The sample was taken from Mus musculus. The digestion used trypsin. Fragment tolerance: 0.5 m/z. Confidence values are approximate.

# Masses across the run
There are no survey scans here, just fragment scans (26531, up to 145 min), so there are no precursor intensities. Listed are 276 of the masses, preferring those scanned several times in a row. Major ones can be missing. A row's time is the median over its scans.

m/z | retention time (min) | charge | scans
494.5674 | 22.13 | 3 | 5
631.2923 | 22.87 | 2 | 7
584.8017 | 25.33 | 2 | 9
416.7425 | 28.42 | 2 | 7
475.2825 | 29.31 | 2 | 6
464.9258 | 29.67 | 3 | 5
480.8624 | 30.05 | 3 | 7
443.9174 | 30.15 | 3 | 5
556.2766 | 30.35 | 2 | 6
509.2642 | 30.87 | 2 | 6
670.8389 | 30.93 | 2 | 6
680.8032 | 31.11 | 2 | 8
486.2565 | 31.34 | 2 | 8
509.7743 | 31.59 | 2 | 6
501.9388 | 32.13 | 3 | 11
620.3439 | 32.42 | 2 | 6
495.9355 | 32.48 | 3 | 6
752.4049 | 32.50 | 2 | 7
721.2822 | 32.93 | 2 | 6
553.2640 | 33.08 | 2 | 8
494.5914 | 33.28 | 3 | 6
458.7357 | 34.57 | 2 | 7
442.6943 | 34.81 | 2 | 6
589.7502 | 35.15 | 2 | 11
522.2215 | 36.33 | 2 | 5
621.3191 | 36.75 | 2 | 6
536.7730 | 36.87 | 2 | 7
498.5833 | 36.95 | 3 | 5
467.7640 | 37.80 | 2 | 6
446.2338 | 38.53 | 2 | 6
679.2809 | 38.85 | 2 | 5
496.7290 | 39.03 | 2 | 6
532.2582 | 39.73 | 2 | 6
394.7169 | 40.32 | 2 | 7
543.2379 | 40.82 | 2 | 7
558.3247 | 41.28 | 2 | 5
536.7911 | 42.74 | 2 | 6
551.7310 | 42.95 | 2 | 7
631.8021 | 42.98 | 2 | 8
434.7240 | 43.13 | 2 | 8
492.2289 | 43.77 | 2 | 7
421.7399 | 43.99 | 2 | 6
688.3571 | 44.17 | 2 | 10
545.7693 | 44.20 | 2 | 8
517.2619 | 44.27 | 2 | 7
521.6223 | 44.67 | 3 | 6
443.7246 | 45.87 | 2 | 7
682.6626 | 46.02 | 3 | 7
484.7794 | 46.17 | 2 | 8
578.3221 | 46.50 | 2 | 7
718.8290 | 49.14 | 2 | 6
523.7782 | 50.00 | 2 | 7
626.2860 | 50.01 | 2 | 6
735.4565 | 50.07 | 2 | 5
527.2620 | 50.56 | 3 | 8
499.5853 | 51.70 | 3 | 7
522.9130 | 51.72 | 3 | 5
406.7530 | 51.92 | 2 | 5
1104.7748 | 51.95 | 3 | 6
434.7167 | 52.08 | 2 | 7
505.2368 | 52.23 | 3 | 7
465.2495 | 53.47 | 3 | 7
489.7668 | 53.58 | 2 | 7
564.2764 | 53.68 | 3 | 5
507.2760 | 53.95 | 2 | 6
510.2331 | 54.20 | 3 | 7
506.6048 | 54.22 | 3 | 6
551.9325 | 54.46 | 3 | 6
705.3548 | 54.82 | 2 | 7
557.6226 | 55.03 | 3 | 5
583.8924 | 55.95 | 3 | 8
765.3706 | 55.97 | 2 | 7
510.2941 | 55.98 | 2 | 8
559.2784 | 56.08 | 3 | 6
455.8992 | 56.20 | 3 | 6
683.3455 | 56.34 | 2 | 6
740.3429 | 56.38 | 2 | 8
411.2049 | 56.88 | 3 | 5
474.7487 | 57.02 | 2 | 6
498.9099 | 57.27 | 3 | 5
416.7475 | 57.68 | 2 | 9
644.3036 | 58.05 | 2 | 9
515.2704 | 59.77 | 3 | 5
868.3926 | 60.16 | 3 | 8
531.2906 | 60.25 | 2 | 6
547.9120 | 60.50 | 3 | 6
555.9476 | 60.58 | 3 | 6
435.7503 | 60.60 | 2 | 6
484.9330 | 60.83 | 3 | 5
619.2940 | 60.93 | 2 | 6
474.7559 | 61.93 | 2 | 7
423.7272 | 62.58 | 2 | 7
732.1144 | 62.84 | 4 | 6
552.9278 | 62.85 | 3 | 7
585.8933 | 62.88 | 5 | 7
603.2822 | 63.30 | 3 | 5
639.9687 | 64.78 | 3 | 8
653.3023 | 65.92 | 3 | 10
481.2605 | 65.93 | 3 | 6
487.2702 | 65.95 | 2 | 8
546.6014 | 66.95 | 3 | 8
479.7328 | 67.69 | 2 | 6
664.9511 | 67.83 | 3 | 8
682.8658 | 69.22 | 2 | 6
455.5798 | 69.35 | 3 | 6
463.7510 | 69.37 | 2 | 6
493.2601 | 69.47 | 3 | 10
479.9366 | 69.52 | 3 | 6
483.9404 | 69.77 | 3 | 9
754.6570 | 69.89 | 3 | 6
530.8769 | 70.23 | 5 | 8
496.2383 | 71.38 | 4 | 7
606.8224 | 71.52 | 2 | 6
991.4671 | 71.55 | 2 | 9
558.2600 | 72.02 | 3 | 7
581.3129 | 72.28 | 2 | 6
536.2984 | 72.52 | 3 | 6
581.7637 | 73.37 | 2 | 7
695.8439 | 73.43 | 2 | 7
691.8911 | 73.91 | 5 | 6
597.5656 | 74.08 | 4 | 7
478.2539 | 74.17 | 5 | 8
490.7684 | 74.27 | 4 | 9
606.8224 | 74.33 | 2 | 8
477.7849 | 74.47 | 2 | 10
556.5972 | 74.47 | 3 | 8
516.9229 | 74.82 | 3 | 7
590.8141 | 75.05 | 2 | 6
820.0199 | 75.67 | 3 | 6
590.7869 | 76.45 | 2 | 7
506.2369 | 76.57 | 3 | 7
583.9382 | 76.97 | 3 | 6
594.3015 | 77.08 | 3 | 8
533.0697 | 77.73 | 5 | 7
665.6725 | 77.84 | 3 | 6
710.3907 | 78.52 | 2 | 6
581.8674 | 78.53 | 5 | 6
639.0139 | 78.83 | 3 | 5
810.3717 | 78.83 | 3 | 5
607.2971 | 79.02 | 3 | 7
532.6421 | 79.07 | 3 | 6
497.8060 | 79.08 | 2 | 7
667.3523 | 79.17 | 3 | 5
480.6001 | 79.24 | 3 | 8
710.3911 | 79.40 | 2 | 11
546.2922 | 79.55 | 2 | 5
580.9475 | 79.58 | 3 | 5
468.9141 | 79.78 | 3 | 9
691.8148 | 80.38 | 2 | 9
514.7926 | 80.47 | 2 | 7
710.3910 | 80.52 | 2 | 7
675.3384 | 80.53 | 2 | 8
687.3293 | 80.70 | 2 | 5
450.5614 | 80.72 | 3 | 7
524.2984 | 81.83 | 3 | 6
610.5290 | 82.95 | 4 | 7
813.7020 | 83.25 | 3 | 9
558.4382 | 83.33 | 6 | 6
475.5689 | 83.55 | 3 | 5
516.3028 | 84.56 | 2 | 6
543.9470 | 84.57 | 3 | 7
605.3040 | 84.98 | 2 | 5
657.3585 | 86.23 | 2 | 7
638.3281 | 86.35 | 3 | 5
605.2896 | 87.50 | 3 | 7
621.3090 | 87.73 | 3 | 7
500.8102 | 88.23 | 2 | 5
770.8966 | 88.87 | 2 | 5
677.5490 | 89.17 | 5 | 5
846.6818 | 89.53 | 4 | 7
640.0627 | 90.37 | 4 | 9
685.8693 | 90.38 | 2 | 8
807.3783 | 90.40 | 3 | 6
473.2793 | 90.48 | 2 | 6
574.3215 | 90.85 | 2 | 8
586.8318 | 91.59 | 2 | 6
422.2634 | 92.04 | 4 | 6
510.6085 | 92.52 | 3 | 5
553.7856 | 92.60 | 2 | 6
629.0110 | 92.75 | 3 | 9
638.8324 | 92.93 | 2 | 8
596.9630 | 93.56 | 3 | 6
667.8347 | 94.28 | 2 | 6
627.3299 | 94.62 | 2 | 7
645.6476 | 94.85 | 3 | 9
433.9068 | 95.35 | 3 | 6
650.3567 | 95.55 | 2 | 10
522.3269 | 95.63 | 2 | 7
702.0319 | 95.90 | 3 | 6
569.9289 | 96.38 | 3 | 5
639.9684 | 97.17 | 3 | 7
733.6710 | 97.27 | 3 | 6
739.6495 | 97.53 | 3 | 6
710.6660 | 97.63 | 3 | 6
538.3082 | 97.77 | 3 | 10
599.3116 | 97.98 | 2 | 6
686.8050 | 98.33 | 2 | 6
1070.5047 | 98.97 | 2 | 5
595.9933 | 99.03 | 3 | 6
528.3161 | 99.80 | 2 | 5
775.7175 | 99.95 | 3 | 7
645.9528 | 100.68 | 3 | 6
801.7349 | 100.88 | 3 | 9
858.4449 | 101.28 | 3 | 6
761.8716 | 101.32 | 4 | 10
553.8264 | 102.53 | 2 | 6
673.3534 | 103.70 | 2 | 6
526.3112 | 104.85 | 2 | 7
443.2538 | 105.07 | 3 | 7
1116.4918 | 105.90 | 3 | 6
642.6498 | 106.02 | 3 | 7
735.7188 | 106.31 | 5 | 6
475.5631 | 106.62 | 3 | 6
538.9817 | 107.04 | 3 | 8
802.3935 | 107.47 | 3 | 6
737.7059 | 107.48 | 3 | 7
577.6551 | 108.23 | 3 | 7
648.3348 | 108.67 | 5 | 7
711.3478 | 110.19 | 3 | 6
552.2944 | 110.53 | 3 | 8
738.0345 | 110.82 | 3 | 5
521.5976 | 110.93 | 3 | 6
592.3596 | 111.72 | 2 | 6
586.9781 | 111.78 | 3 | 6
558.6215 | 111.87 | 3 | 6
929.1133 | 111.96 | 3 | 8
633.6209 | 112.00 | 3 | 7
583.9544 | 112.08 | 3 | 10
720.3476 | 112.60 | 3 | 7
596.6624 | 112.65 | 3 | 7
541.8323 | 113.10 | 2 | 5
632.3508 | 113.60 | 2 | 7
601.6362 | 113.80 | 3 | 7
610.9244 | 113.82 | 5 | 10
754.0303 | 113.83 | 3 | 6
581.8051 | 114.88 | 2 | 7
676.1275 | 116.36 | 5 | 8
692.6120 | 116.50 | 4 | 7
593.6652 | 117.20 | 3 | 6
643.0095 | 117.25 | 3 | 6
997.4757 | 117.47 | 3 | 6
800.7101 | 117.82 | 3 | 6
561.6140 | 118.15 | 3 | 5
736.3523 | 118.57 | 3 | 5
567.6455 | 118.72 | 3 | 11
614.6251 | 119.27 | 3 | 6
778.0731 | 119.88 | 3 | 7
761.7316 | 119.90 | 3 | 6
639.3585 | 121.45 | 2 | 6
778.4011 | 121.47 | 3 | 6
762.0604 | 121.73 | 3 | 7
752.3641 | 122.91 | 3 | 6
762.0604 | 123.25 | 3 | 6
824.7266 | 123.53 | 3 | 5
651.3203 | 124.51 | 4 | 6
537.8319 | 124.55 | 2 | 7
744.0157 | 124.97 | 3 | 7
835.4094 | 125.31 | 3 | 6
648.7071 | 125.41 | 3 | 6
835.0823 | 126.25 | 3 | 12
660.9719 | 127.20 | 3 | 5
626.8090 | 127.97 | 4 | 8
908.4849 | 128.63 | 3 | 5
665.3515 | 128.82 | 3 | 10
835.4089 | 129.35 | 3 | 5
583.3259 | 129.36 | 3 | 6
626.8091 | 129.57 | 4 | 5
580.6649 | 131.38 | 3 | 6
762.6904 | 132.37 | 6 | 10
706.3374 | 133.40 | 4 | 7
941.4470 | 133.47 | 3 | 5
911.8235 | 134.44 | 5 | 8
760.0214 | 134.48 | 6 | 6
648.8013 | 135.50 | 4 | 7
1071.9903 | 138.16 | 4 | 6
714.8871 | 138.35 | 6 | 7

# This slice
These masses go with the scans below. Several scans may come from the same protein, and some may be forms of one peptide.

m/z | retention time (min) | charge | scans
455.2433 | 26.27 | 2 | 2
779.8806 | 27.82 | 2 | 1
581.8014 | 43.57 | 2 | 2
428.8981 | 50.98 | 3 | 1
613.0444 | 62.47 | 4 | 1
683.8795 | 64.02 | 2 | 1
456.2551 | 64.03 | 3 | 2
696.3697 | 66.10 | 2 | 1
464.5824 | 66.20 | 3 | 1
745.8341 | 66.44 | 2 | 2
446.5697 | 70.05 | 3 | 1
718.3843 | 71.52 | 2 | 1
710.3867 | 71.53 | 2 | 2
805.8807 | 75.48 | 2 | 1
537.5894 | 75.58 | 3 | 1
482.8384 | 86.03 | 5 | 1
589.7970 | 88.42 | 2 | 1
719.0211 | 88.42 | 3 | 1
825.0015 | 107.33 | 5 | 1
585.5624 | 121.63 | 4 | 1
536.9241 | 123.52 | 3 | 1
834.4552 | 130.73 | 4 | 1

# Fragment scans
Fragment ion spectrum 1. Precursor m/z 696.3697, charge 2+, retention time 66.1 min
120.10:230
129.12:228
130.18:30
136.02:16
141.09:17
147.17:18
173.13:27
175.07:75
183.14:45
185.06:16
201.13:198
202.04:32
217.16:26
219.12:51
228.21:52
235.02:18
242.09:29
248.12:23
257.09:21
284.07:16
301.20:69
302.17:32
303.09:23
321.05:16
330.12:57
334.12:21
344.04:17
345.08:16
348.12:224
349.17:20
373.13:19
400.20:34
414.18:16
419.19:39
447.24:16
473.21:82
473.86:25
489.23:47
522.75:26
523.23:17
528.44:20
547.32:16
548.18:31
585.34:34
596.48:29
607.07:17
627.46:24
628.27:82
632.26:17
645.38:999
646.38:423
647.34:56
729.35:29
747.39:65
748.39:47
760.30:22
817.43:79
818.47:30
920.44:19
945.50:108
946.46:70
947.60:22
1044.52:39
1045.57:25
Marked peaks: {"F immonium": 120.10, "a2": 173.13, "y1": 175.07, "b2-H2O": 183.14, "b2": 201.13, "b3-H2O": 330.12, "b3": 348.12, "a4": 419.19, "b4": 447.24, "y8++": 473.21, "y9++": 522.75, "y4": 548.18, "y10++": 596.48, "y5-H2O": 627.46, "y5-NH3": 628.27, "y5": 645.38, "y5 iso1": 646.38, "b7-H2O": 729.35, "b7": 747.39, "y6": 760.30, "y7": 817.43, "y7 iso1": 818.47, "y8": 945.50, "y8 iso1": 946.46, "y9": 1044.52, "y9 iso1": 1045.57}
Assignment: EAFVKGDPPIYR [high]
Protein: Complement C5 (C5, P06684)

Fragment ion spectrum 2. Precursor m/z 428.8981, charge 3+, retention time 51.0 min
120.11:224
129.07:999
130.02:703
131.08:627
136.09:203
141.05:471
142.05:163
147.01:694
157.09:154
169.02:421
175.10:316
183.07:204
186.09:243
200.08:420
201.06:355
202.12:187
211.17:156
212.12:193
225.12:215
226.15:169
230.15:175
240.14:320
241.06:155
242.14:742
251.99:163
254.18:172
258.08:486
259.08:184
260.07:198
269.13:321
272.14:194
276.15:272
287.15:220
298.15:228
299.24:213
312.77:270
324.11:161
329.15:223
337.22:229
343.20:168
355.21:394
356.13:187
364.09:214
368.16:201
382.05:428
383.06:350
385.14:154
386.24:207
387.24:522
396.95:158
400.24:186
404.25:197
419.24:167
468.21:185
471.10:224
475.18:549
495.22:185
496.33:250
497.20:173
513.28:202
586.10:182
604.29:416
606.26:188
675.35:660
Marked peaks: {"y1-H2O": 129.07, "y1": 147.01, "b2-NH3": 225.12, "b2": 242.14, "y2": 276.15, "y3-H2O": 386.24, "b4": 400.24, "y3": 404.25, "y4": 475.18, "b5": 513.28, "y5": 604.29, "y6": 675.35}
Assignment: LQGTLPAEAQEK [high]
Protein: Complement C5 (C5, P06684)

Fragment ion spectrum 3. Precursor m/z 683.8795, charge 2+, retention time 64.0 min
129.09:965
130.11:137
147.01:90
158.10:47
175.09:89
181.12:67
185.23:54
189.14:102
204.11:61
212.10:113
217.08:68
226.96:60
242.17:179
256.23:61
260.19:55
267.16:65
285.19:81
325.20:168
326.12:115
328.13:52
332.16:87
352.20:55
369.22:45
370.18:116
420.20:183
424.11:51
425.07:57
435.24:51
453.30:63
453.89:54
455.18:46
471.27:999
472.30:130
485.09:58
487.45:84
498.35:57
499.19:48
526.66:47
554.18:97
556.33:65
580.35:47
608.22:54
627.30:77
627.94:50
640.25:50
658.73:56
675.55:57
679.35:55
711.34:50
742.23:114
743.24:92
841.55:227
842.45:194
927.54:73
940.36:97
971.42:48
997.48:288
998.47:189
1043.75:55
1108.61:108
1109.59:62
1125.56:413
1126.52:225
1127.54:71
Marked peaks: {"y1-NH3": 158.10, "y1": 175.09, "b2": 242.17, "b3-H2O": 352.20, "b3": 370.18, "y3": 425.07, "a5": 498.35, "y4": 556.33, "y11++": 627.30, "y6": 742.23, "y7": 841.55, "y8": 940.36, "y9": 997.48, "y9 iso1": 998.47, "y10-NH3": 1108.61, "y10-NH3 iso1": 1109.59, "y10": 1125.56, "y10 iso1": 1126.52}
Assignment: IKQGVVSVMSYR [high]
Protein: Complement C5 (C5, P06684)

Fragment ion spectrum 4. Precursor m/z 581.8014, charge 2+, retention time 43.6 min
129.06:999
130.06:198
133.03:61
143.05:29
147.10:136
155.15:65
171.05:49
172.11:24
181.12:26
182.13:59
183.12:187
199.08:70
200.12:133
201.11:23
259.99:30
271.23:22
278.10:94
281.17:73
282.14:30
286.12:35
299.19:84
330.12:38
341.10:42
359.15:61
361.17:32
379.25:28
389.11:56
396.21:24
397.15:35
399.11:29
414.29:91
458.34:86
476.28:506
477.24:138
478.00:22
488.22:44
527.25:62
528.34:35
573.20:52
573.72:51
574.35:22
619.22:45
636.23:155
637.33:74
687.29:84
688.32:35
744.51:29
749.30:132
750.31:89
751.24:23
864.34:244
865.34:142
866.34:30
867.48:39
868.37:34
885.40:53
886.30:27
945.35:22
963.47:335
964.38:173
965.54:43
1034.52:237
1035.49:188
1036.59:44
Marked peaks: {"y1-H2O": 129.06, "y1": 147.10, "b2-H2O": 182.13, "b2-NH3": 183.12, "b2": 200.12, "a3": 271.23, "y2": 278.10, "b3-H2O": 281.17, "b3": 299.19, "y3-H2O": 361.17, "y3": 379.25, "b4-H2O": 396.21, "b4-NH3": 397.15, "b4": 414.29, "y4": 476.28, "y4 iso1": 477.24, "b5": 527.25, "y5-NH3": 619.22, "y5": 636.23, "y5 iso1": 637.33, "b6": 687.29, "b6 iso1": 688.32, "y6": 749.30, "y7": 864.34, "y7 iso1": 865.34, "b8-H2O": 867.48, "b8": 885.40, "b8 iso1": 886.30, "y8-H2O": 945.35, "y8": 963.47, "y8 iso1": 964.38, "y9": 1034.52, "y9 iso1": 1035.49}
Assignment: KAVDIC[Carbamidomethyl]PTMK [high]
Protein: Complement C5 (C5, P06684)

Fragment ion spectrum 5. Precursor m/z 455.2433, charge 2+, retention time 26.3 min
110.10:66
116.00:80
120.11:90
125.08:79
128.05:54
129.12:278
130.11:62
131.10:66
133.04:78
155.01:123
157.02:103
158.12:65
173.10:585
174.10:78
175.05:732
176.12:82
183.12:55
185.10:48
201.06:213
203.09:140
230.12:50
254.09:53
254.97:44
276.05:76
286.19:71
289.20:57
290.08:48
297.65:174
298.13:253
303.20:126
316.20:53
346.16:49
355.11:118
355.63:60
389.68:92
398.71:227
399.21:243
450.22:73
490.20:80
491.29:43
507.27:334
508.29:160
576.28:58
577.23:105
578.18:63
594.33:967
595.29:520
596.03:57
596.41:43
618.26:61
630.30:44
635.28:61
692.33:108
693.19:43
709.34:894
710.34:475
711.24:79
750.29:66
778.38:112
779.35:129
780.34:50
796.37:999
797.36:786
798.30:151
Marked peaks: {"F immonium": 120.11, "y1-H2O": 157.02, "a2": 173.10, "y1": 175.05, "b2-H2O": 183.12, "b2": 201.06, "y4++": 254.09, "y2-NH3": 286.19, "y5++": 297.65, "b3-H2O": 298.13, "y2": 303.20, "b3": 316.20, "y6++": 355.11, "y7-H2O++": 389.68, "y7++": 398.71, "y3": 450.22, "y4-NH3": 490.20, "y4": 507.27, "y5-H2O": 576.28, "y5-NH3": 577.23, "y5": 594.33, "y6-NH3": 692.33, "y6-NH3 iso1": 693.19, "y6": 709.34, "y6 iso1": 710.34, "y7-H2O": 778.38, "y7-NH3": 779.35, "y7-NH3 iso1": 780.34, "y7": 796.37}
Assignment: LSDSGFKR [high]
Protein: Complement C5 (C5, P06684)

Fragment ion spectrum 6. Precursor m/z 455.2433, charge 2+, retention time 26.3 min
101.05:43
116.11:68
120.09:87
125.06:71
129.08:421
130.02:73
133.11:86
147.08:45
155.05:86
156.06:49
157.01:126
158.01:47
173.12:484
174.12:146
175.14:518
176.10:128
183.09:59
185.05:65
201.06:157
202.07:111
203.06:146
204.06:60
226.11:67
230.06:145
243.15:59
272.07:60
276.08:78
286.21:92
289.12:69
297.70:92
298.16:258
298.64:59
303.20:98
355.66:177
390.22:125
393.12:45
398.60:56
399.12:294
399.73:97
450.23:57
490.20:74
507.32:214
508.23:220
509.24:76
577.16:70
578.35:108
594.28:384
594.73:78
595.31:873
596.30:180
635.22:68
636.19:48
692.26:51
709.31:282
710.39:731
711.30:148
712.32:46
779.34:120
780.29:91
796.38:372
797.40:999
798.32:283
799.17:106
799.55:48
The same precursor as scan 5 and at about the same time. Shared peaks include that scan's y1, y2, y3, y4, y5, y5++, y6 and y7.
Marked peaks: {"F immonium": 120.09, "y1-H2O": 157.01, "a2": 173.12, "y1": 175.14, "b2-H2O": 183.09, "b2": 201.06, "y2-NH3": 286.21, "y5++": 297.70, "b3-H2O": 298.16, "y2": 303.20, "y3": 450.23, "y4-NH3": 490.20, "y4": 507.32, "y5": 594.28, "y6-NH3": 692.26, "y6": 709.31, "y7-NH3": 779.34, "y7": 796.38}
Assignment: LSDSGFKR [high]
Protein: Complement C5 (C5, P06684)

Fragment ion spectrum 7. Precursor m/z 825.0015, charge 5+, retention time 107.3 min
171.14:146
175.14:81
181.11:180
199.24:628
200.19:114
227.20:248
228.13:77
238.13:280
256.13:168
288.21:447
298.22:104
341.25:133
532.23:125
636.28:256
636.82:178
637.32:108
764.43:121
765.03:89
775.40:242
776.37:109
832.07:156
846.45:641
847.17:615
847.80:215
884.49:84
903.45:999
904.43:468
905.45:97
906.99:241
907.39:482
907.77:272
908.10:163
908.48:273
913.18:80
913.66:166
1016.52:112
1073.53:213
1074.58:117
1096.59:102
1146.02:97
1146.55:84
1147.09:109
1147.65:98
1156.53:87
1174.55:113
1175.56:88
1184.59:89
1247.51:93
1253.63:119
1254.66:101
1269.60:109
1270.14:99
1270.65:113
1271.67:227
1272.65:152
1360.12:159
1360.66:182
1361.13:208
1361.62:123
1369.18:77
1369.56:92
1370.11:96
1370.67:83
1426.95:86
Marked peaks: {"y1": 175.14, "a2": 199.24, "b2": 227.20, "y2": 288.21, "b3": 298.22, "y4": 532.23, "y6": 775.40, "y6 iso1": 776.37, "y7": 846.45, "y8": 903.45, "y8 iso1": 904.43, "b8": 907.39, "y9": 1016.52, "y10": 1073.53, "b21++": 1096.59, "b22++": 1146.02, "y22++ or y11-H2O": 1156.53, "y11": 1174.55, "y11 iso1": 1175.56, "y12-H2O": 1253.63, "y25-H2O++": 1270.14, "y12": 1271.67, "y12 iso1": 1272.65, "b26-H2O++": 1360.12, "b26++": 1369.18}
Assignment: IIAC[Carbamidomethyl]ASYKPSKEESTSGSSHAVMDISLPTGIGANEEDLR [high]
Protein: Complement C5 (C5, P06684)

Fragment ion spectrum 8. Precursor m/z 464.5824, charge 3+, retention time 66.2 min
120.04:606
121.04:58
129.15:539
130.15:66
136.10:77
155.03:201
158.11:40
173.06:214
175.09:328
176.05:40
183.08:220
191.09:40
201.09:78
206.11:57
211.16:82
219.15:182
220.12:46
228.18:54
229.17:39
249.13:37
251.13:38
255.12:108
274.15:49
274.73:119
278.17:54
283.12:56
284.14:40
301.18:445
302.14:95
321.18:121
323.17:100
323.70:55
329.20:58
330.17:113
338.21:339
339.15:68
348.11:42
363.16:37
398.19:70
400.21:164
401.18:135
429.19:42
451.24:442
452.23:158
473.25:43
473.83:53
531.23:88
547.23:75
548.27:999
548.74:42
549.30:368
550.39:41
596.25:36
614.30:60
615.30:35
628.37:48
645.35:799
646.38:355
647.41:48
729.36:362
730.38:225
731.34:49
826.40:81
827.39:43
The same neutral mass as scan 1, in a different charge state and at about the same time. Recurring here: scan 1's b2, b3, y1, y4, y5, y8++ and y10++.
Marked peaks: {"F immonium": 120.04, "Y immonium": 136.10, "y1-NH3": 158.11, "a2": 173.06, "y1": 175.09, "b2-H2O": 183.08, "b2": 201.09, "y4++": 274.73, "y2-NH3": 321.18, "y5++": 323.17, "b3-H2O": 330.17, "y2": 338.21, "b3": 348.11, "y7-H2O++": 400.21, "b4-H2O": 429.19, "y3": 451.24, "y3 iso1": 452.23, "y8++": 473.25, "y4-NH3": 531.23, "y4": 548.27, "y10++": 596.25, "b6-H2O": 614.30, "y5-NH3": 628.37, "y5": 645.35, "y5 iso1": 646.38, "b7-H2O": 729.36, "b8-H2O": 826.40}
Assignment: EAFVKGDPPIYR [high]
Protein: Complement C5 (C5, P06684)

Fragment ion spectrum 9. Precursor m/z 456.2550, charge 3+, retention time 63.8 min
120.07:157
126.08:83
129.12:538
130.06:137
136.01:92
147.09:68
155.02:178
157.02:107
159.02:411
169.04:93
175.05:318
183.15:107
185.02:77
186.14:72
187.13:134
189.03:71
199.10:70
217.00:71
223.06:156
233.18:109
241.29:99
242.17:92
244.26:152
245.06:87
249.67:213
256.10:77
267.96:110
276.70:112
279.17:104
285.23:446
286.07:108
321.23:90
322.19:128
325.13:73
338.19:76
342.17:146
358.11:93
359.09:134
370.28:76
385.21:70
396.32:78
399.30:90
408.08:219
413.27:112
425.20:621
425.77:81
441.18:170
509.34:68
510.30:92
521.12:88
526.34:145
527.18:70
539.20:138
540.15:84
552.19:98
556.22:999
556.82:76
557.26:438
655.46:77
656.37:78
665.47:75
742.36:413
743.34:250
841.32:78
The same neutral mass as scan 3, in a different charge state and at about the same time. Recurring here: that scan's b3, y1, y3, y4, y6 and y7.
Marked peaks: {"Y immonium": 136.01, "y1": 175.05, "y2": 338.19, "a3": 342.17, "b3": 370.28, "a4": 399.30, "y3": 425.20, "b5-NH3": 509.34, "b5": 526.34, "y4-NH3": 539.20, "y4": 556.22, "y5": 655.46, "y6": 742.36, "y6 iso1": 743.34, "y7": 841.32}
Assignment: IKQGVVSVMSYR [high]
Protein: Complement C5 (C5, P06684)

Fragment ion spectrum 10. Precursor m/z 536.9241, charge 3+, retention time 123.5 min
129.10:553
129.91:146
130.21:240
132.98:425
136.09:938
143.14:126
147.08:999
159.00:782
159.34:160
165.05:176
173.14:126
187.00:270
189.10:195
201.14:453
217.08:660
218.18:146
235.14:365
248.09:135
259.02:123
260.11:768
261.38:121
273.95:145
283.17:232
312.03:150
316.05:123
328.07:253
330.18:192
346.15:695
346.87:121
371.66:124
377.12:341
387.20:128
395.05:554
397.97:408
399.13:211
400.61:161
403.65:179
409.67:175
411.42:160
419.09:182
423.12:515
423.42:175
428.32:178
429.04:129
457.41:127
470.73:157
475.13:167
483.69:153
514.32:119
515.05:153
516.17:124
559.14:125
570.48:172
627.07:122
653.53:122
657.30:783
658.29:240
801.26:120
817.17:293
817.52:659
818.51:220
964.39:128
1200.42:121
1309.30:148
Marked peaks: {"y1-H2O": 129.10, "Y immonium": 136.09, "y1": 147.08, "a2": 173.14, "b2": 201.14, "y2": 260.11, "b4": 387.20, "y6++": 409.67, "y3": 423.12, "y4": 570.48, "y5": 657.30, "y5 iso1": 658.29, "y6": 817.52, "y6 iso1": 818.51, "y7": 964.39}
Assignment: ISVSEEFC[Carbamidomethyl]SFYLK [high]
Protein: Complement C5 (C5, P06684)

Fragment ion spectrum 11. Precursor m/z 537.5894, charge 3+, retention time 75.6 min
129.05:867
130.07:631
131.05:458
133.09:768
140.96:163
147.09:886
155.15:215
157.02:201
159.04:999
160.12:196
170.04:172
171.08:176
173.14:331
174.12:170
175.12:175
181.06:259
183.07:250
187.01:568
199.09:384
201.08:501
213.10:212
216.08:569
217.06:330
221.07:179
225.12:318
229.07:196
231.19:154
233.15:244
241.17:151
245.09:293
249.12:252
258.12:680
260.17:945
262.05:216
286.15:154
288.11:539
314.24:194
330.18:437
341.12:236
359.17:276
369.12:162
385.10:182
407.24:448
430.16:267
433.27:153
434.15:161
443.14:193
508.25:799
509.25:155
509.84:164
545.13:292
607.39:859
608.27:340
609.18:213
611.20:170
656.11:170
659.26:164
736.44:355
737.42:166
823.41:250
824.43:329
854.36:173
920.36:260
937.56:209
Marked peaks: {"y1-H2O": 129.05, "y1": 147.09, "b2": 159.04, "y2": 260.17, "b3": 288.11, "b4-H2O": 341.12, "b4": 359.17, "y3": 407.24, "b5": 430.16, "y4": 508.25, "y4 iso1": 509.25, "b6": 545.13, "y5": 607.39, "y5 iso1": 608.27, "y6": 736.44, "y6 iso1": 737.42, "y7": 823.41, "y8": 937.56}
Assignment: TGEAADENSEVTFIK [high]
Protein: Complement C5 (C5, P06684)

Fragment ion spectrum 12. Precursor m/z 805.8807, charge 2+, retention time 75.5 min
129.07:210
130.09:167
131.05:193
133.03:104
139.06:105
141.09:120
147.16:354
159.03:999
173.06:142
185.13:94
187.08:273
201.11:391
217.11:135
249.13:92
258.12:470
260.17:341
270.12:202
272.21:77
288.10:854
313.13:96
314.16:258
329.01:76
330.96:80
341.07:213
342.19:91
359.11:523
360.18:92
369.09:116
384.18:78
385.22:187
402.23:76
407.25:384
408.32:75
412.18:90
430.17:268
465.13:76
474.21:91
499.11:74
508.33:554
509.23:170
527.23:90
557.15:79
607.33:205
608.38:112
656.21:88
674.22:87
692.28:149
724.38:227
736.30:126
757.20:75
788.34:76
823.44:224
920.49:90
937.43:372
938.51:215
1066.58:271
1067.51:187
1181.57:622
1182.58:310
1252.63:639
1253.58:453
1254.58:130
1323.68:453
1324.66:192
The same neutral mass as scan 11, in a different charge state and at about the same time. Shared peaks include scan 11's y1, y2, y3, y4, y5, y6, y7 and y8.
Marked peaks: {"y1-H2O": 129.07, "a2": 131.05, "b2-H2O": 141.09, "y1": 147.16, "b2": 159.03, "y2": 260.17, "b3-H2O": 270.12, "b3": 288.10, "b4-H2O": 341.07, "b4": 359.11, "b4 iso1": 360.18, "a5": 402.23, "y3": 407.25, "y3 iso1": 408.32, "b5-H2O": 412.18, "b5": 430.17, "y4": 508.33, "y4 iso1": 509.23, "b6-H2O": 527.23, "y5": 607.33, "b7-H2O": 656.21, "b7": 674.22, "y6": 736.30, "b8": 788.34, "y7": 823.44, "y8-NH3": 920.49, "y8": 937.43, "y8 iso1": 938.51, "y9": 1066.58, "y9 iso1": 1067.51, "y10": 1181.57, "y10 iso1": 1182.58, "y11": 1252.63, "y11 iso1": 1253.58, "y12": 1323.68, "y12 iso1": 1324.66}
Assignment: TGEAADENSEVTFIK [high]
Protein: Complement C5 (C5, P06684)

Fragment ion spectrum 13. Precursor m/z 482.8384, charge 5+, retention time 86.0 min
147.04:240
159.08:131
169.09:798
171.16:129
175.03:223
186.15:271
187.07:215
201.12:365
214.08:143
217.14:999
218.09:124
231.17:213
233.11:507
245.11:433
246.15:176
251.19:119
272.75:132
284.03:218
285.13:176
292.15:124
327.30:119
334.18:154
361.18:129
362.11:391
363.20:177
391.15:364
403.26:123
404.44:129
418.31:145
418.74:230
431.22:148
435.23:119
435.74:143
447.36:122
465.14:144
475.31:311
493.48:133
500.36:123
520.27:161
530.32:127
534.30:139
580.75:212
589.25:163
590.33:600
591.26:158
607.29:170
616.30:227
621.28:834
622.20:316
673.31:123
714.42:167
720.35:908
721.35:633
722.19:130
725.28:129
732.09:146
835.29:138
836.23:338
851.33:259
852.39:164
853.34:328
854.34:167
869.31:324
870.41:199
Marked peaks: {"y1": 147.04, "a2": 214.08, "y2": 284.03, "b3-H2O": 361.18, "y3": 431.22, "b5-H2O": 589.25, "b10++": 590.33, "b5": 607.29, "y10++": 616.30, "b6-H2O": 720.35, "y6": 732.09, "b7-H2O": 835.29, "y7-H2O": 851.33, "y7-H2O iso1": 852.39, "b7": 853.34, "b7 iso1": 854.34, "y7": 869.31, "y7 iso1": 870.41}
Assignment: QIHLDMDINVAYKHEGDFHK [high]
Protein: Complement C5 (C5, P06684)

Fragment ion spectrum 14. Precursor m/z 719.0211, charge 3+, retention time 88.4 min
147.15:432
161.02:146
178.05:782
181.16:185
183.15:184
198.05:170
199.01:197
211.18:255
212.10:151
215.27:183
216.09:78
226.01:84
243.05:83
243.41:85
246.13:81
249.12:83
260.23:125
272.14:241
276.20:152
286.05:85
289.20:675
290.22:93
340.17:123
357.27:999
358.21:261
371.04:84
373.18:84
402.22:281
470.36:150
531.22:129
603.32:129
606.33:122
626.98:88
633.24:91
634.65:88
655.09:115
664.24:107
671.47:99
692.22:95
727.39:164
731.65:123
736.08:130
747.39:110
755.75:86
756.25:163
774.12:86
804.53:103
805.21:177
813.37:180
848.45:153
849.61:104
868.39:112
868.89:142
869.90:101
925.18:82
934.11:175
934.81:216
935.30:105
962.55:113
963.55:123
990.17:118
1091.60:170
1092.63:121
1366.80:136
Marked peaks: {"y1": 147.15, "y2": 260.23, "b2-NH3": 272.14, "b2": 289.20, "y3": 357.27, "y3 iso1": 358.21, "b3": 402.22, "y4": 470.36, "b4": 531.22, "y12++": 727.39, "y13++": 756.25, "y7": 848.45, "y7 iso1": 849.61, "y16-H2O++": 925.18, "y16++": 934.11, "y8": 962.55, "y9": 1091.60, "y9 iso1": 1092.63, "y11": 1366.80}
Assignment: C[Carbamidomethyl]QLENGSFKENSQYLPIK [high]
Protein: Complement C5 (C5, P06684)

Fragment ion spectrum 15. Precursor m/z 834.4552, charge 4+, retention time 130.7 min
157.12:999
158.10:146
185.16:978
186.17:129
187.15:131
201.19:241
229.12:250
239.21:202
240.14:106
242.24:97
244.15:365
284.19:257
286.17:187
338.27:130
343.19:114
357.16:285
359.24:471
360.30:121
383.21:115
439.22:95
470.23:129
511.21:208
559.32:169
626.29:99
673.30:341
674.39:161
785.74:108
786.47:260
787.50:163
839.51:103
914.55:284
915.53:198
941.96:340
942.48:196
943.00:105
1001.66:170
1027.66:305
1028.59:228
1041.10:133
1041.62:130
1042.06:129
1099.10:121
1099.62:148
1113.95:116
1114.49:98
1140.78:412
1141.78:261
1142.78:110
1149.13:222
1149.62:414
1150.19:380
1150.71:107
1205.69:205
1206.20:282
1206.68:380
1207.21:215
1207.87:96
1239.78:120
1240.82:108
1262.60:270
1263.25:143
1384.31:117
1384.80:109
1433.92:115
Marked peaks: {"a2 or y1-H2O": 157.12, "b2": 185.16, "y2-H2O": 244.15, "b3": 284.19, "y3": 359.24, "y3 iso1": 360.30, "b5": 470.23, "y5": 559.32, "y6": 673.30, "y6 iso1": 674.39, "y7": 786.47, "y7 iso1": 787.50, "y8": 914.55, "y8 iso1": 915.53, "b17-H2O++": 942.48, "y9": 1027.66, "y9 iso1": 1028.59, "y18++": 1041.10, "y10": 1140.78, "y10 iso1": 1141.78, "y20++": 1149.13, "y21++": 1205.69, "y11": 1239.78, "y11 iso1": 1240.82, "y22++": 1262.60, "y13": 1433.92}
Assignment: ALVEGVDQLLTDYQIKDGHVILQLNSIPSR [high]
Protein: Complement C5 (C5, P06684)

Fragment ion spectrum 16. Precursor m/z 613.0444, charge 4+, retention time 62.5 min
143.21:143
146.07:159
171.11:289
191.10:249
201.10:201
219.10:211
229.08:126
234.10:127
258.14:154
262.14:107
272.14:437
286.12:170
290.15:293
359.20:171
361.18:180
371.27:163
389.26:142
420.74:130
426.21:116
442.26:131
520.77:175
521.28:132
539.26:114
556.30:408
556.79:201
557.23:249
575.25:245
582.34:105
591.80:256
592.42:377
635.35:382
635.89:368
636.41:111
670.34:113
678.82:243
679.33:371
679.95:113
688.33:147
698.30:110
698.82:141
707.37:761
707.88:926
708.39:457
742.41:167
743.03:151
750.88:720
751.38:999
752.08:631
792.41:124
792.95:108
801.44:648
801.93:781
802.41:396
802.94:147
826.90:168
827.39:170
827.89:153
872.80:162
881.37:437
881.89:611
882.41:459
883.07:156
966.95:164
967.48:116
Marked peaks: {"a2": 191.10, "b2-H2O": 201.10, "b2": 219.10, "y2": 262.14, "b3-H2O": 272.14, "b3": 290.15, "y3": 359.20, "b4-H2O": 371.27, "b4": 389.26, "y7++": 420.74, "y10++": 556.30, "b6": 575.25, "y12++": 635.35, "y13++": 679.33, "b7": 688.33, "y14++": 707.37, "y15++": 751.38, "y16++": 801.44, "y17++": 881.89, "y19++": 966.95}
Assignment: MSAVEGIC[Carbamidomethyl]TSGSSAASLHTSRPSR [high]
Protein: Complement C5 (C5, P06684)

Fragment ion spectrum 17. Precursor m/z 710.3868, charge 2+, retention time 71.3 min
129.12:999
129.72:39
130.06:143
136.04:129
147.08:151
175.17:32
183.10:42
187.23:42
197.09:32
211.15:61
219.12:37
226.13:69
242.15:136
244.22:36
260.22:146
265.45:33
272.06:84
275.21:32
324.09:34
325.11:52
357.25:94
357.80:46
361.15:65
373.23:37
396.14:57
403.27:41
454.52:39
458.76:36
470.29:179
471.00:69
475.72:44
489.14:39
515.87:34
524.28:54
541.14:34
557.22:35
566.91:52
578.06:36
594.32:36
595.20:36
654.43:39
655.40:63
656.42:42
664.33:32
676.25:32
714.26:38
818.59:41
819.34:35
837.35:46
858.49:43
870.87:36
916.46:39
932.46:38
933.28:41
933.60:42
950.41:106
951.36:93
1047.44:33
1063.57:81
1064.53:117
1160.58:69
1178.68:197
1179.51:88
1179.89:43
Marked peaks: {"y1-H2O": 129.12, "Y immonium": 136.04, "y1": 147.08, "b2": 242.15, "y2": 260.22, "b3": 357.25, "y3": 373.23, "y4 or b4-H2O": 470.29, "y6": 655.40, "b8": 950.41, "b9": 1047.44, "y9": 1063.57, "y10": 1178.68, "y10 iso1": 1179.51}
Assignment: LKDMNYANPIIK [high]
Protein: Complement C5 (C5, P06684)

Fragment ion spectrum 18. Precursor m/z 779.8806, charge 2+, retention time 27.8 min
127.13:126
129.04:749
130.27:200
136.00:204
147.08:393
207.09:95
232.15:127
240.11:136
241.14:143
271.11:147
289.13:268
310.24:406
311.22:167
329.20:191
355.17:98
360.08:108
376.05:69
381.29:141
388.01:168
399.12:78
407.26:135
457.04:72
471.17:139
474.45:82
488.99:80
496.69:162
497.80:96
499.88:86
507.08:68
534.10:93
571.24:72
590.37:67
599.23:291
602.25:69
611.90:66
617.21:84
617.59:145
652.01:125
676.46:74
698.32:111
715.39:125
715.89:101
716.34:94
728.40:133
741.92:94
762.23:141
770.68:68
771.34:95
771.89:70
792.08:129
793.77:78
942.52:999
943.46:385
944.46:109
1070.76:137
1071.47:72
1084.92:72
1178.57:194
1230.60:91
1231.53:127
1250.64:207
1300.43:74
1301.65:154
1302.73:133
Marked peaks: {"y1-H2O": 129.04, "Y immonium": 136.00, "y1": 147.08, "b2-H2O": 240.11, "b2-NH3": 241.14, "y2": 310.24, "b3": 329.20, "y3": 381.29, "b4-H2O": 471.17, "y12++": 715.39, "y8": 942.52, "y8 iso1": 943.46, "y9": 1070.76, "b10": 1178.57, "y10": 1230.60, "y11": 1301.65, "y11 iso1": 1302.73}
Assignment: EKAC[Carbamidomethyl]KPETAYAYK [high]
Protein: Complement C5 (C5, P06684)

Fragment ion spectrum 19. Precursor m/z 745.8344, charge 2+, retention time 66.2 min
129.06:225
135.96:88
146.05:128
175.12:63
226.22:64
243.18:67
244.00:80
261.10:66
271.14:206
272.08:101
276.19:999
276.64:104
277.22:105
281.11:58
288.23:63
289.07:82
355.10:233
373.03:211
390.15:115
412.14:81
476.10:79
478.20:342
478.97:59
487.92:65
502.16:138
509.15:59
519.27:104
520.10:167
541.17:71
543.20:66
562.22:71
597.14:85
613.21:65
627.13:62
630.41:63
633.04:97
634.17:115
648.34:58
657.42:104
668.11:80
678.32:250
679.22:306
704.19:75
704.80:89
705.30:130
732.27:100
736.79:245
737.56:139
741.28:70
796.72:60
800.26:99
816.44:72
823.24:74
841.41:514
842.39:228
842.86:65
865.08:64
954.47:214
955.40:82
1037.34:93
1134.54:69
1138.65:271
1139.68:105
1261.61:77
Marked peaks: {"Y immonium": 135.96, "y1": 175.12, "a2": 261.10, "b2-H2O": 271.14, "y2": 276.19, "b2": 289.07, "b3-NH3": 373.03, "b3": 390.15, "y4": 478.20, "a4": 509.15, "b4-H2O": 519.27, "b4-NH3": 520.10, "y6": 678.32, "parent-H2O++": 736.79, "y7": 841.41, "y7 iso1": 842.39, "y8": 954.47, "y8 iso1": 955.40}
Assignment: QC[Carbamidomethyl]TM[Oxidation]IYSISDTR [high]
Protein: Complement C5 (C5, P06684)

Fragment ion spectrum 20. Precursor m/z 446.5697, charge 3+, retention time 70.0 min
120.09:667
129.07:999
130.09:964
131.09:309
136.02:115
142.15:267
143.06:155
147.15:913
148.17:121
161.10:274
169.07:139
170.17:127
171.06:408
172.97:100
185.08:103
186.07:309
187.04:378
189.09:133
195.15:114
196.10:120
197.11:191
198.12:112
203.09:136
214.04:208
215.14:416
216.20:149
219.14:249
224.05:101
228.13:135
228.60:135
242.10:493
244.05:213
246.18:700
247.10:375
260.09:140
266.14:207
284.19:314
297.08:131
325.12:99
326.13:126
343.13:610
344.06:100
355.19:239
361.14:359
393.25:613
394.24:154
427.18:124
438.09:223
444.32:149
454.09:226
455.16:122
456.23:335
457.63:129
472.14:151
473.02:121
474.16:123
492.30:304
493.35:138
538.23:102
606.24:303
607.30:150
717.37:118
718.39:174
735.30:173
Marked peaks: {"F immonium": 120.09, "y1-H2O": 129.07, "y1": 147.15, "b2-H2O or y3++": 197.11, "b2": 215.14, "y2-H2O": 228.13, "y2": 246.18, "b3-H2O": 284.19, "b4-H2O": 355.19, "y3": 393.25, "y3 iso1": 394.24, "b5-H2O": 456.23, "y4": 492.30, "y5": 606.24, "y5 iso1": 607.30}
Assignment: ITSATEENVFVK [high]
Protein: Complement C5 (C5, P06684)

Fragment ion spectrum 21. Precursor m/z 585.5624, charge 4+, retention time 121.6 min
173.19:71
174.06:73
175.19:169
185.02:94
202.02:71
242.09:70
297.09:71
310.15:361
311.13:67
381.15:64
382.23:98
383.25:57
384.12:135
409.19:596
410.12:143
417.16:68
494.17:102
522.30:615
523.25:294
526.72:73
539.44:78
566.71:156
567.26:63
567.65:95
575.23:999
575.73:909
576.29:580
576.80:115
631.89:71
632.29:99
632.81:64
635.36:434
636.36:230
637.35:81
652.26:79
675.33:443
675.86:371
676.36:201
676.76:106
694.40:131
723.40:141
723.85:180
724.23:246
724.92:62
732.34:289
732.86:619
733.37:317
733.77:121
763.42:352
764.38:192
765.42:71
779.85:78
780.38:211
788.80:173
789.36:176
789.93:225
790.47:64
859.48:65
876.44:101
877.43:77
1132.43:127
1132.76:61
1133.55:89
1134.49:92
Marked peaks: {"b2": 173.19, "y1": 175.19, "b3": 310.15, "b7++": 382.23, "b4": 409.19, "b4 iso1": 410.12, "y3-NH3": 417.16, "b5": 522.30, "b10++": 539.44, "y9++": 575.23, "y10++": 632.29, "b6": 635.36, "b6 iso1": 636.36, "y11++": 675.33, "y5": 694.40, "y18+++ or y12-H2O++": 723.40, "y12++": 732.86, "b7": 763.42, "b7 iso1": 764.38, "y13-NH3++ or y13-H2O++": 780.38, "y13++": 789.36, "b8-NH3": 859.48, "b8": 876.44}
Assignment: DGHVILQLNSIPSRDFLC[Carbamidomethyl]VR [high]
Protein: Complement C5 (C5, P06684)

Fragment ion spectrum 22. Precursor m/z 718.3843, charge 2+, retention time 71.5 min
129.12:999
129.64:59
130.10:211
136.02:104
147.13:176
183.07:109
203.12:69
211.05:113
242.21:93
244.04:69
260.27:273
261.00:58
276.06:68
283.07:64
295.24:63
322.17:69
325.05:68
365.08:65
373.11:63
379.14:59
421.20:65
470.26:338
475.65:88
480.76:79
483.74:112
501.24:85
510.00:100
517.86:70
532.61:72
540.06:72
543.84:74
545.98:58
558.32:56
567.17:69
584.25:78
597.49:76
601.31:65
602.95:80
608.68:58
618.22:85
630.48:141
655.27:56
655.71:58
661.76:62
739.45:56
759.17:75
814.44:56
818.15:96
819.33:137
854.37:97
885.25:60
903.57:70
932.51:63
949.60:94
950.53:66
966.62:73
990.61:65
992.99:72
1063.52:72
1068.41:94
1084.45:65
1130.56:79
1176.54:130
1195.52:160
Against scan 17, the neutral mass is about 16.00 Da heavier. The peaks in common include scan 17's b2, y1, y2 and y3. Shifted by that mass: that scan's b9 to 1063.52.
Marked peaks: {"y1-H2O": 129.12, "Y immonium": 136.02, "y1": 147.13, "b2": 242.21, "y2": 260.27, "y3": 373.11, "y4": 470.26, "b8++": 483.74, "y5": 584.25, "b5-NH3": 601.31, "b5": 618.22, "y8": 932.51, "b9": 1063.52, "b10": 1176.54}
Assignment: LKDM[Oxidation]NYANPIIK [high]
Protein: Complement C5 (C5, P06684)

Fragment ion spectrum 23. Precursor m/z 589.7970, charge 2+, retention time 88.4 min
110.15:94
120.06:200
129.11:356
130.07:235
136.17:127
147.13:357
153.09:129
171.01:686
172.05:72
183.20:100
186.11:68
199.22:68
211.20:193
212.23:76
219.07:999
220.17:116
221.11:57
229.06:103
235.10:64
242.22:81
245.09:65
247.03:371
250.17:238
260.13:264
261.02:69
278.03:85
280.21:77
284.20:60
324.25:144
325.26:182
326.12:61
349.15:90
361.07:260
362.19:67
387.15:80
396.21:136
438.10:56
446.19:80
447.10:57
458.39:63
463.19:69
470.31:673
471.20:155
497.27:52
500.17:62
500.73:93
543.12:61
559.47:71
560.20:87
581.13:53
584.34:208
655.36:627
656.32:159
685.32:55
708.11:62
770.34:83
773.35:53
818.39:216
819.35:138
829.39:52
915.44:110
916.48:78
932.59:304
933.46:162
Relative to scan 17, this peptide measures about 241.18 Da lighter. Shared peaks include that scan's y1, y2 and y6.
Marked peaks: {"y1-H2O": 129.11, "Y immonium": 136.17, "y1": 147.13, "a2": 219.07, "b2-H2O": 229.06, "y2-H2O": 242.22, "b2": 247.03, "y2": 260.13, "b3": 361.07, "b3 iso1": 362.19, "y4": 470.31, "y4 iso1": 471.20, "y5": 584.34, "y6": 655.36, "y6 iso1": 656.32, "y7": 818.39, "y7 iso1": 819.35, "y8-NH3": 915.44, "y8-NH3 iso1": 916.48, "y8": 932.59, "y8 iso1": 933.46}
Assignment: DMNYANPIIK [high]
Protein: Complement C5 (C5, P06684)

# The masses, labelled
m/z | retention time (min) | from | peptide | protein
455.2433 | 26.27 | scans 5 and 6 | LSDSGFKR | C5
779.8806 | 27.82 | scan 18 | EKAC[Carbamidomethyl]KPETAYAYK | C5
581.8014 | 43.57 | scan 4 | KAVDIC[Carbamidomethyl]PTMK | C5
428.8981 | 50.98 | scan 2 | LQGTLPAEAQEK | C5
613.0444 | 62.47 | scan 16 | MSAVEGIC[Carbamidomethyl]TSGSSAASLHTSRPSR | C5
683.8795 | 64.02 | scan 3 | IKQGVVSVMSYR | C5
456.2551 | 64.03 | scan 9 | IKQGVVSVMSYR | C5
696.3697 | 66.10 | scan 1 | EAFVKGDPPIYR | C5
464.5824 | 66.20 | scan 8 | EAFVKGDPPIYR | C5
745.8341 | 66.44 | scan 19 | QC[Carbamidomethyl]TM[Oxidation]IYSISDTR | C5
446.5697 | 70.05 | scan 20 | ITSATEENVFVK | C5
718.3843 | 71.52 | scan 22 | LKDM[Oxidation]NYANPIIK | C5
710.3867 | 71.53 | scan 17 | LKDMNYANPIIK | C5
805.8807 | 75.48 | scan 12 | TGEAADENSEVTFIK | C5
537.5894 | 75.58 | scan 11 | TGEAADENSEVTFIK | C5
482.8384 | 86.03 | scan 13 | QIHLDMDINVAYKHEGDFHK | C5
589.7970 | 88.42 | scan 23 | DMNYANPIIK | C5
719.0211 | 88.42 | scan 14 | C[Carbamidomethyl]QLENGSFKENSQYLPIK | C5
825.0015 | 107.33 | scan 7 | IIAC[Carbamidomethyl]ASYKPSKEESTSGSSHAVMDISLPTGIGANEEDLR | C5
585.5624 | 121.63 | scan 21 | DGHVILQLNSIPSRDFLC[Carbamidomethyl]VR | C5
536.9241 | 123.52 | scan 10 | ISVSEEFC[Carbamidomethyl]SFYLK | C5
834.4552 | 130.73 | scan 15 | ALVEGVDQLLTDYQIKDGHVILQLNSIPSR | C5

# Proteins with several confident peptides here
- Scans 1, 2, 3, 4, 5, 6, 7, 8, 9, 10, 11, 12, 13, 14, 15, 16, 17, 18, 19, 20, 21, 22 and 23: 18 peptides of Complement C5 (C5, P06684). These scans cover residues 863-886, 1053-1064, 1115-1144, 1158-1167, 1219-1230, 1265-1276, 1310-1329, 1372-1384, 1398-1480, 1508-1519, 1554-1566, 1569-1580 and 1591-1605 of its 1680 residues.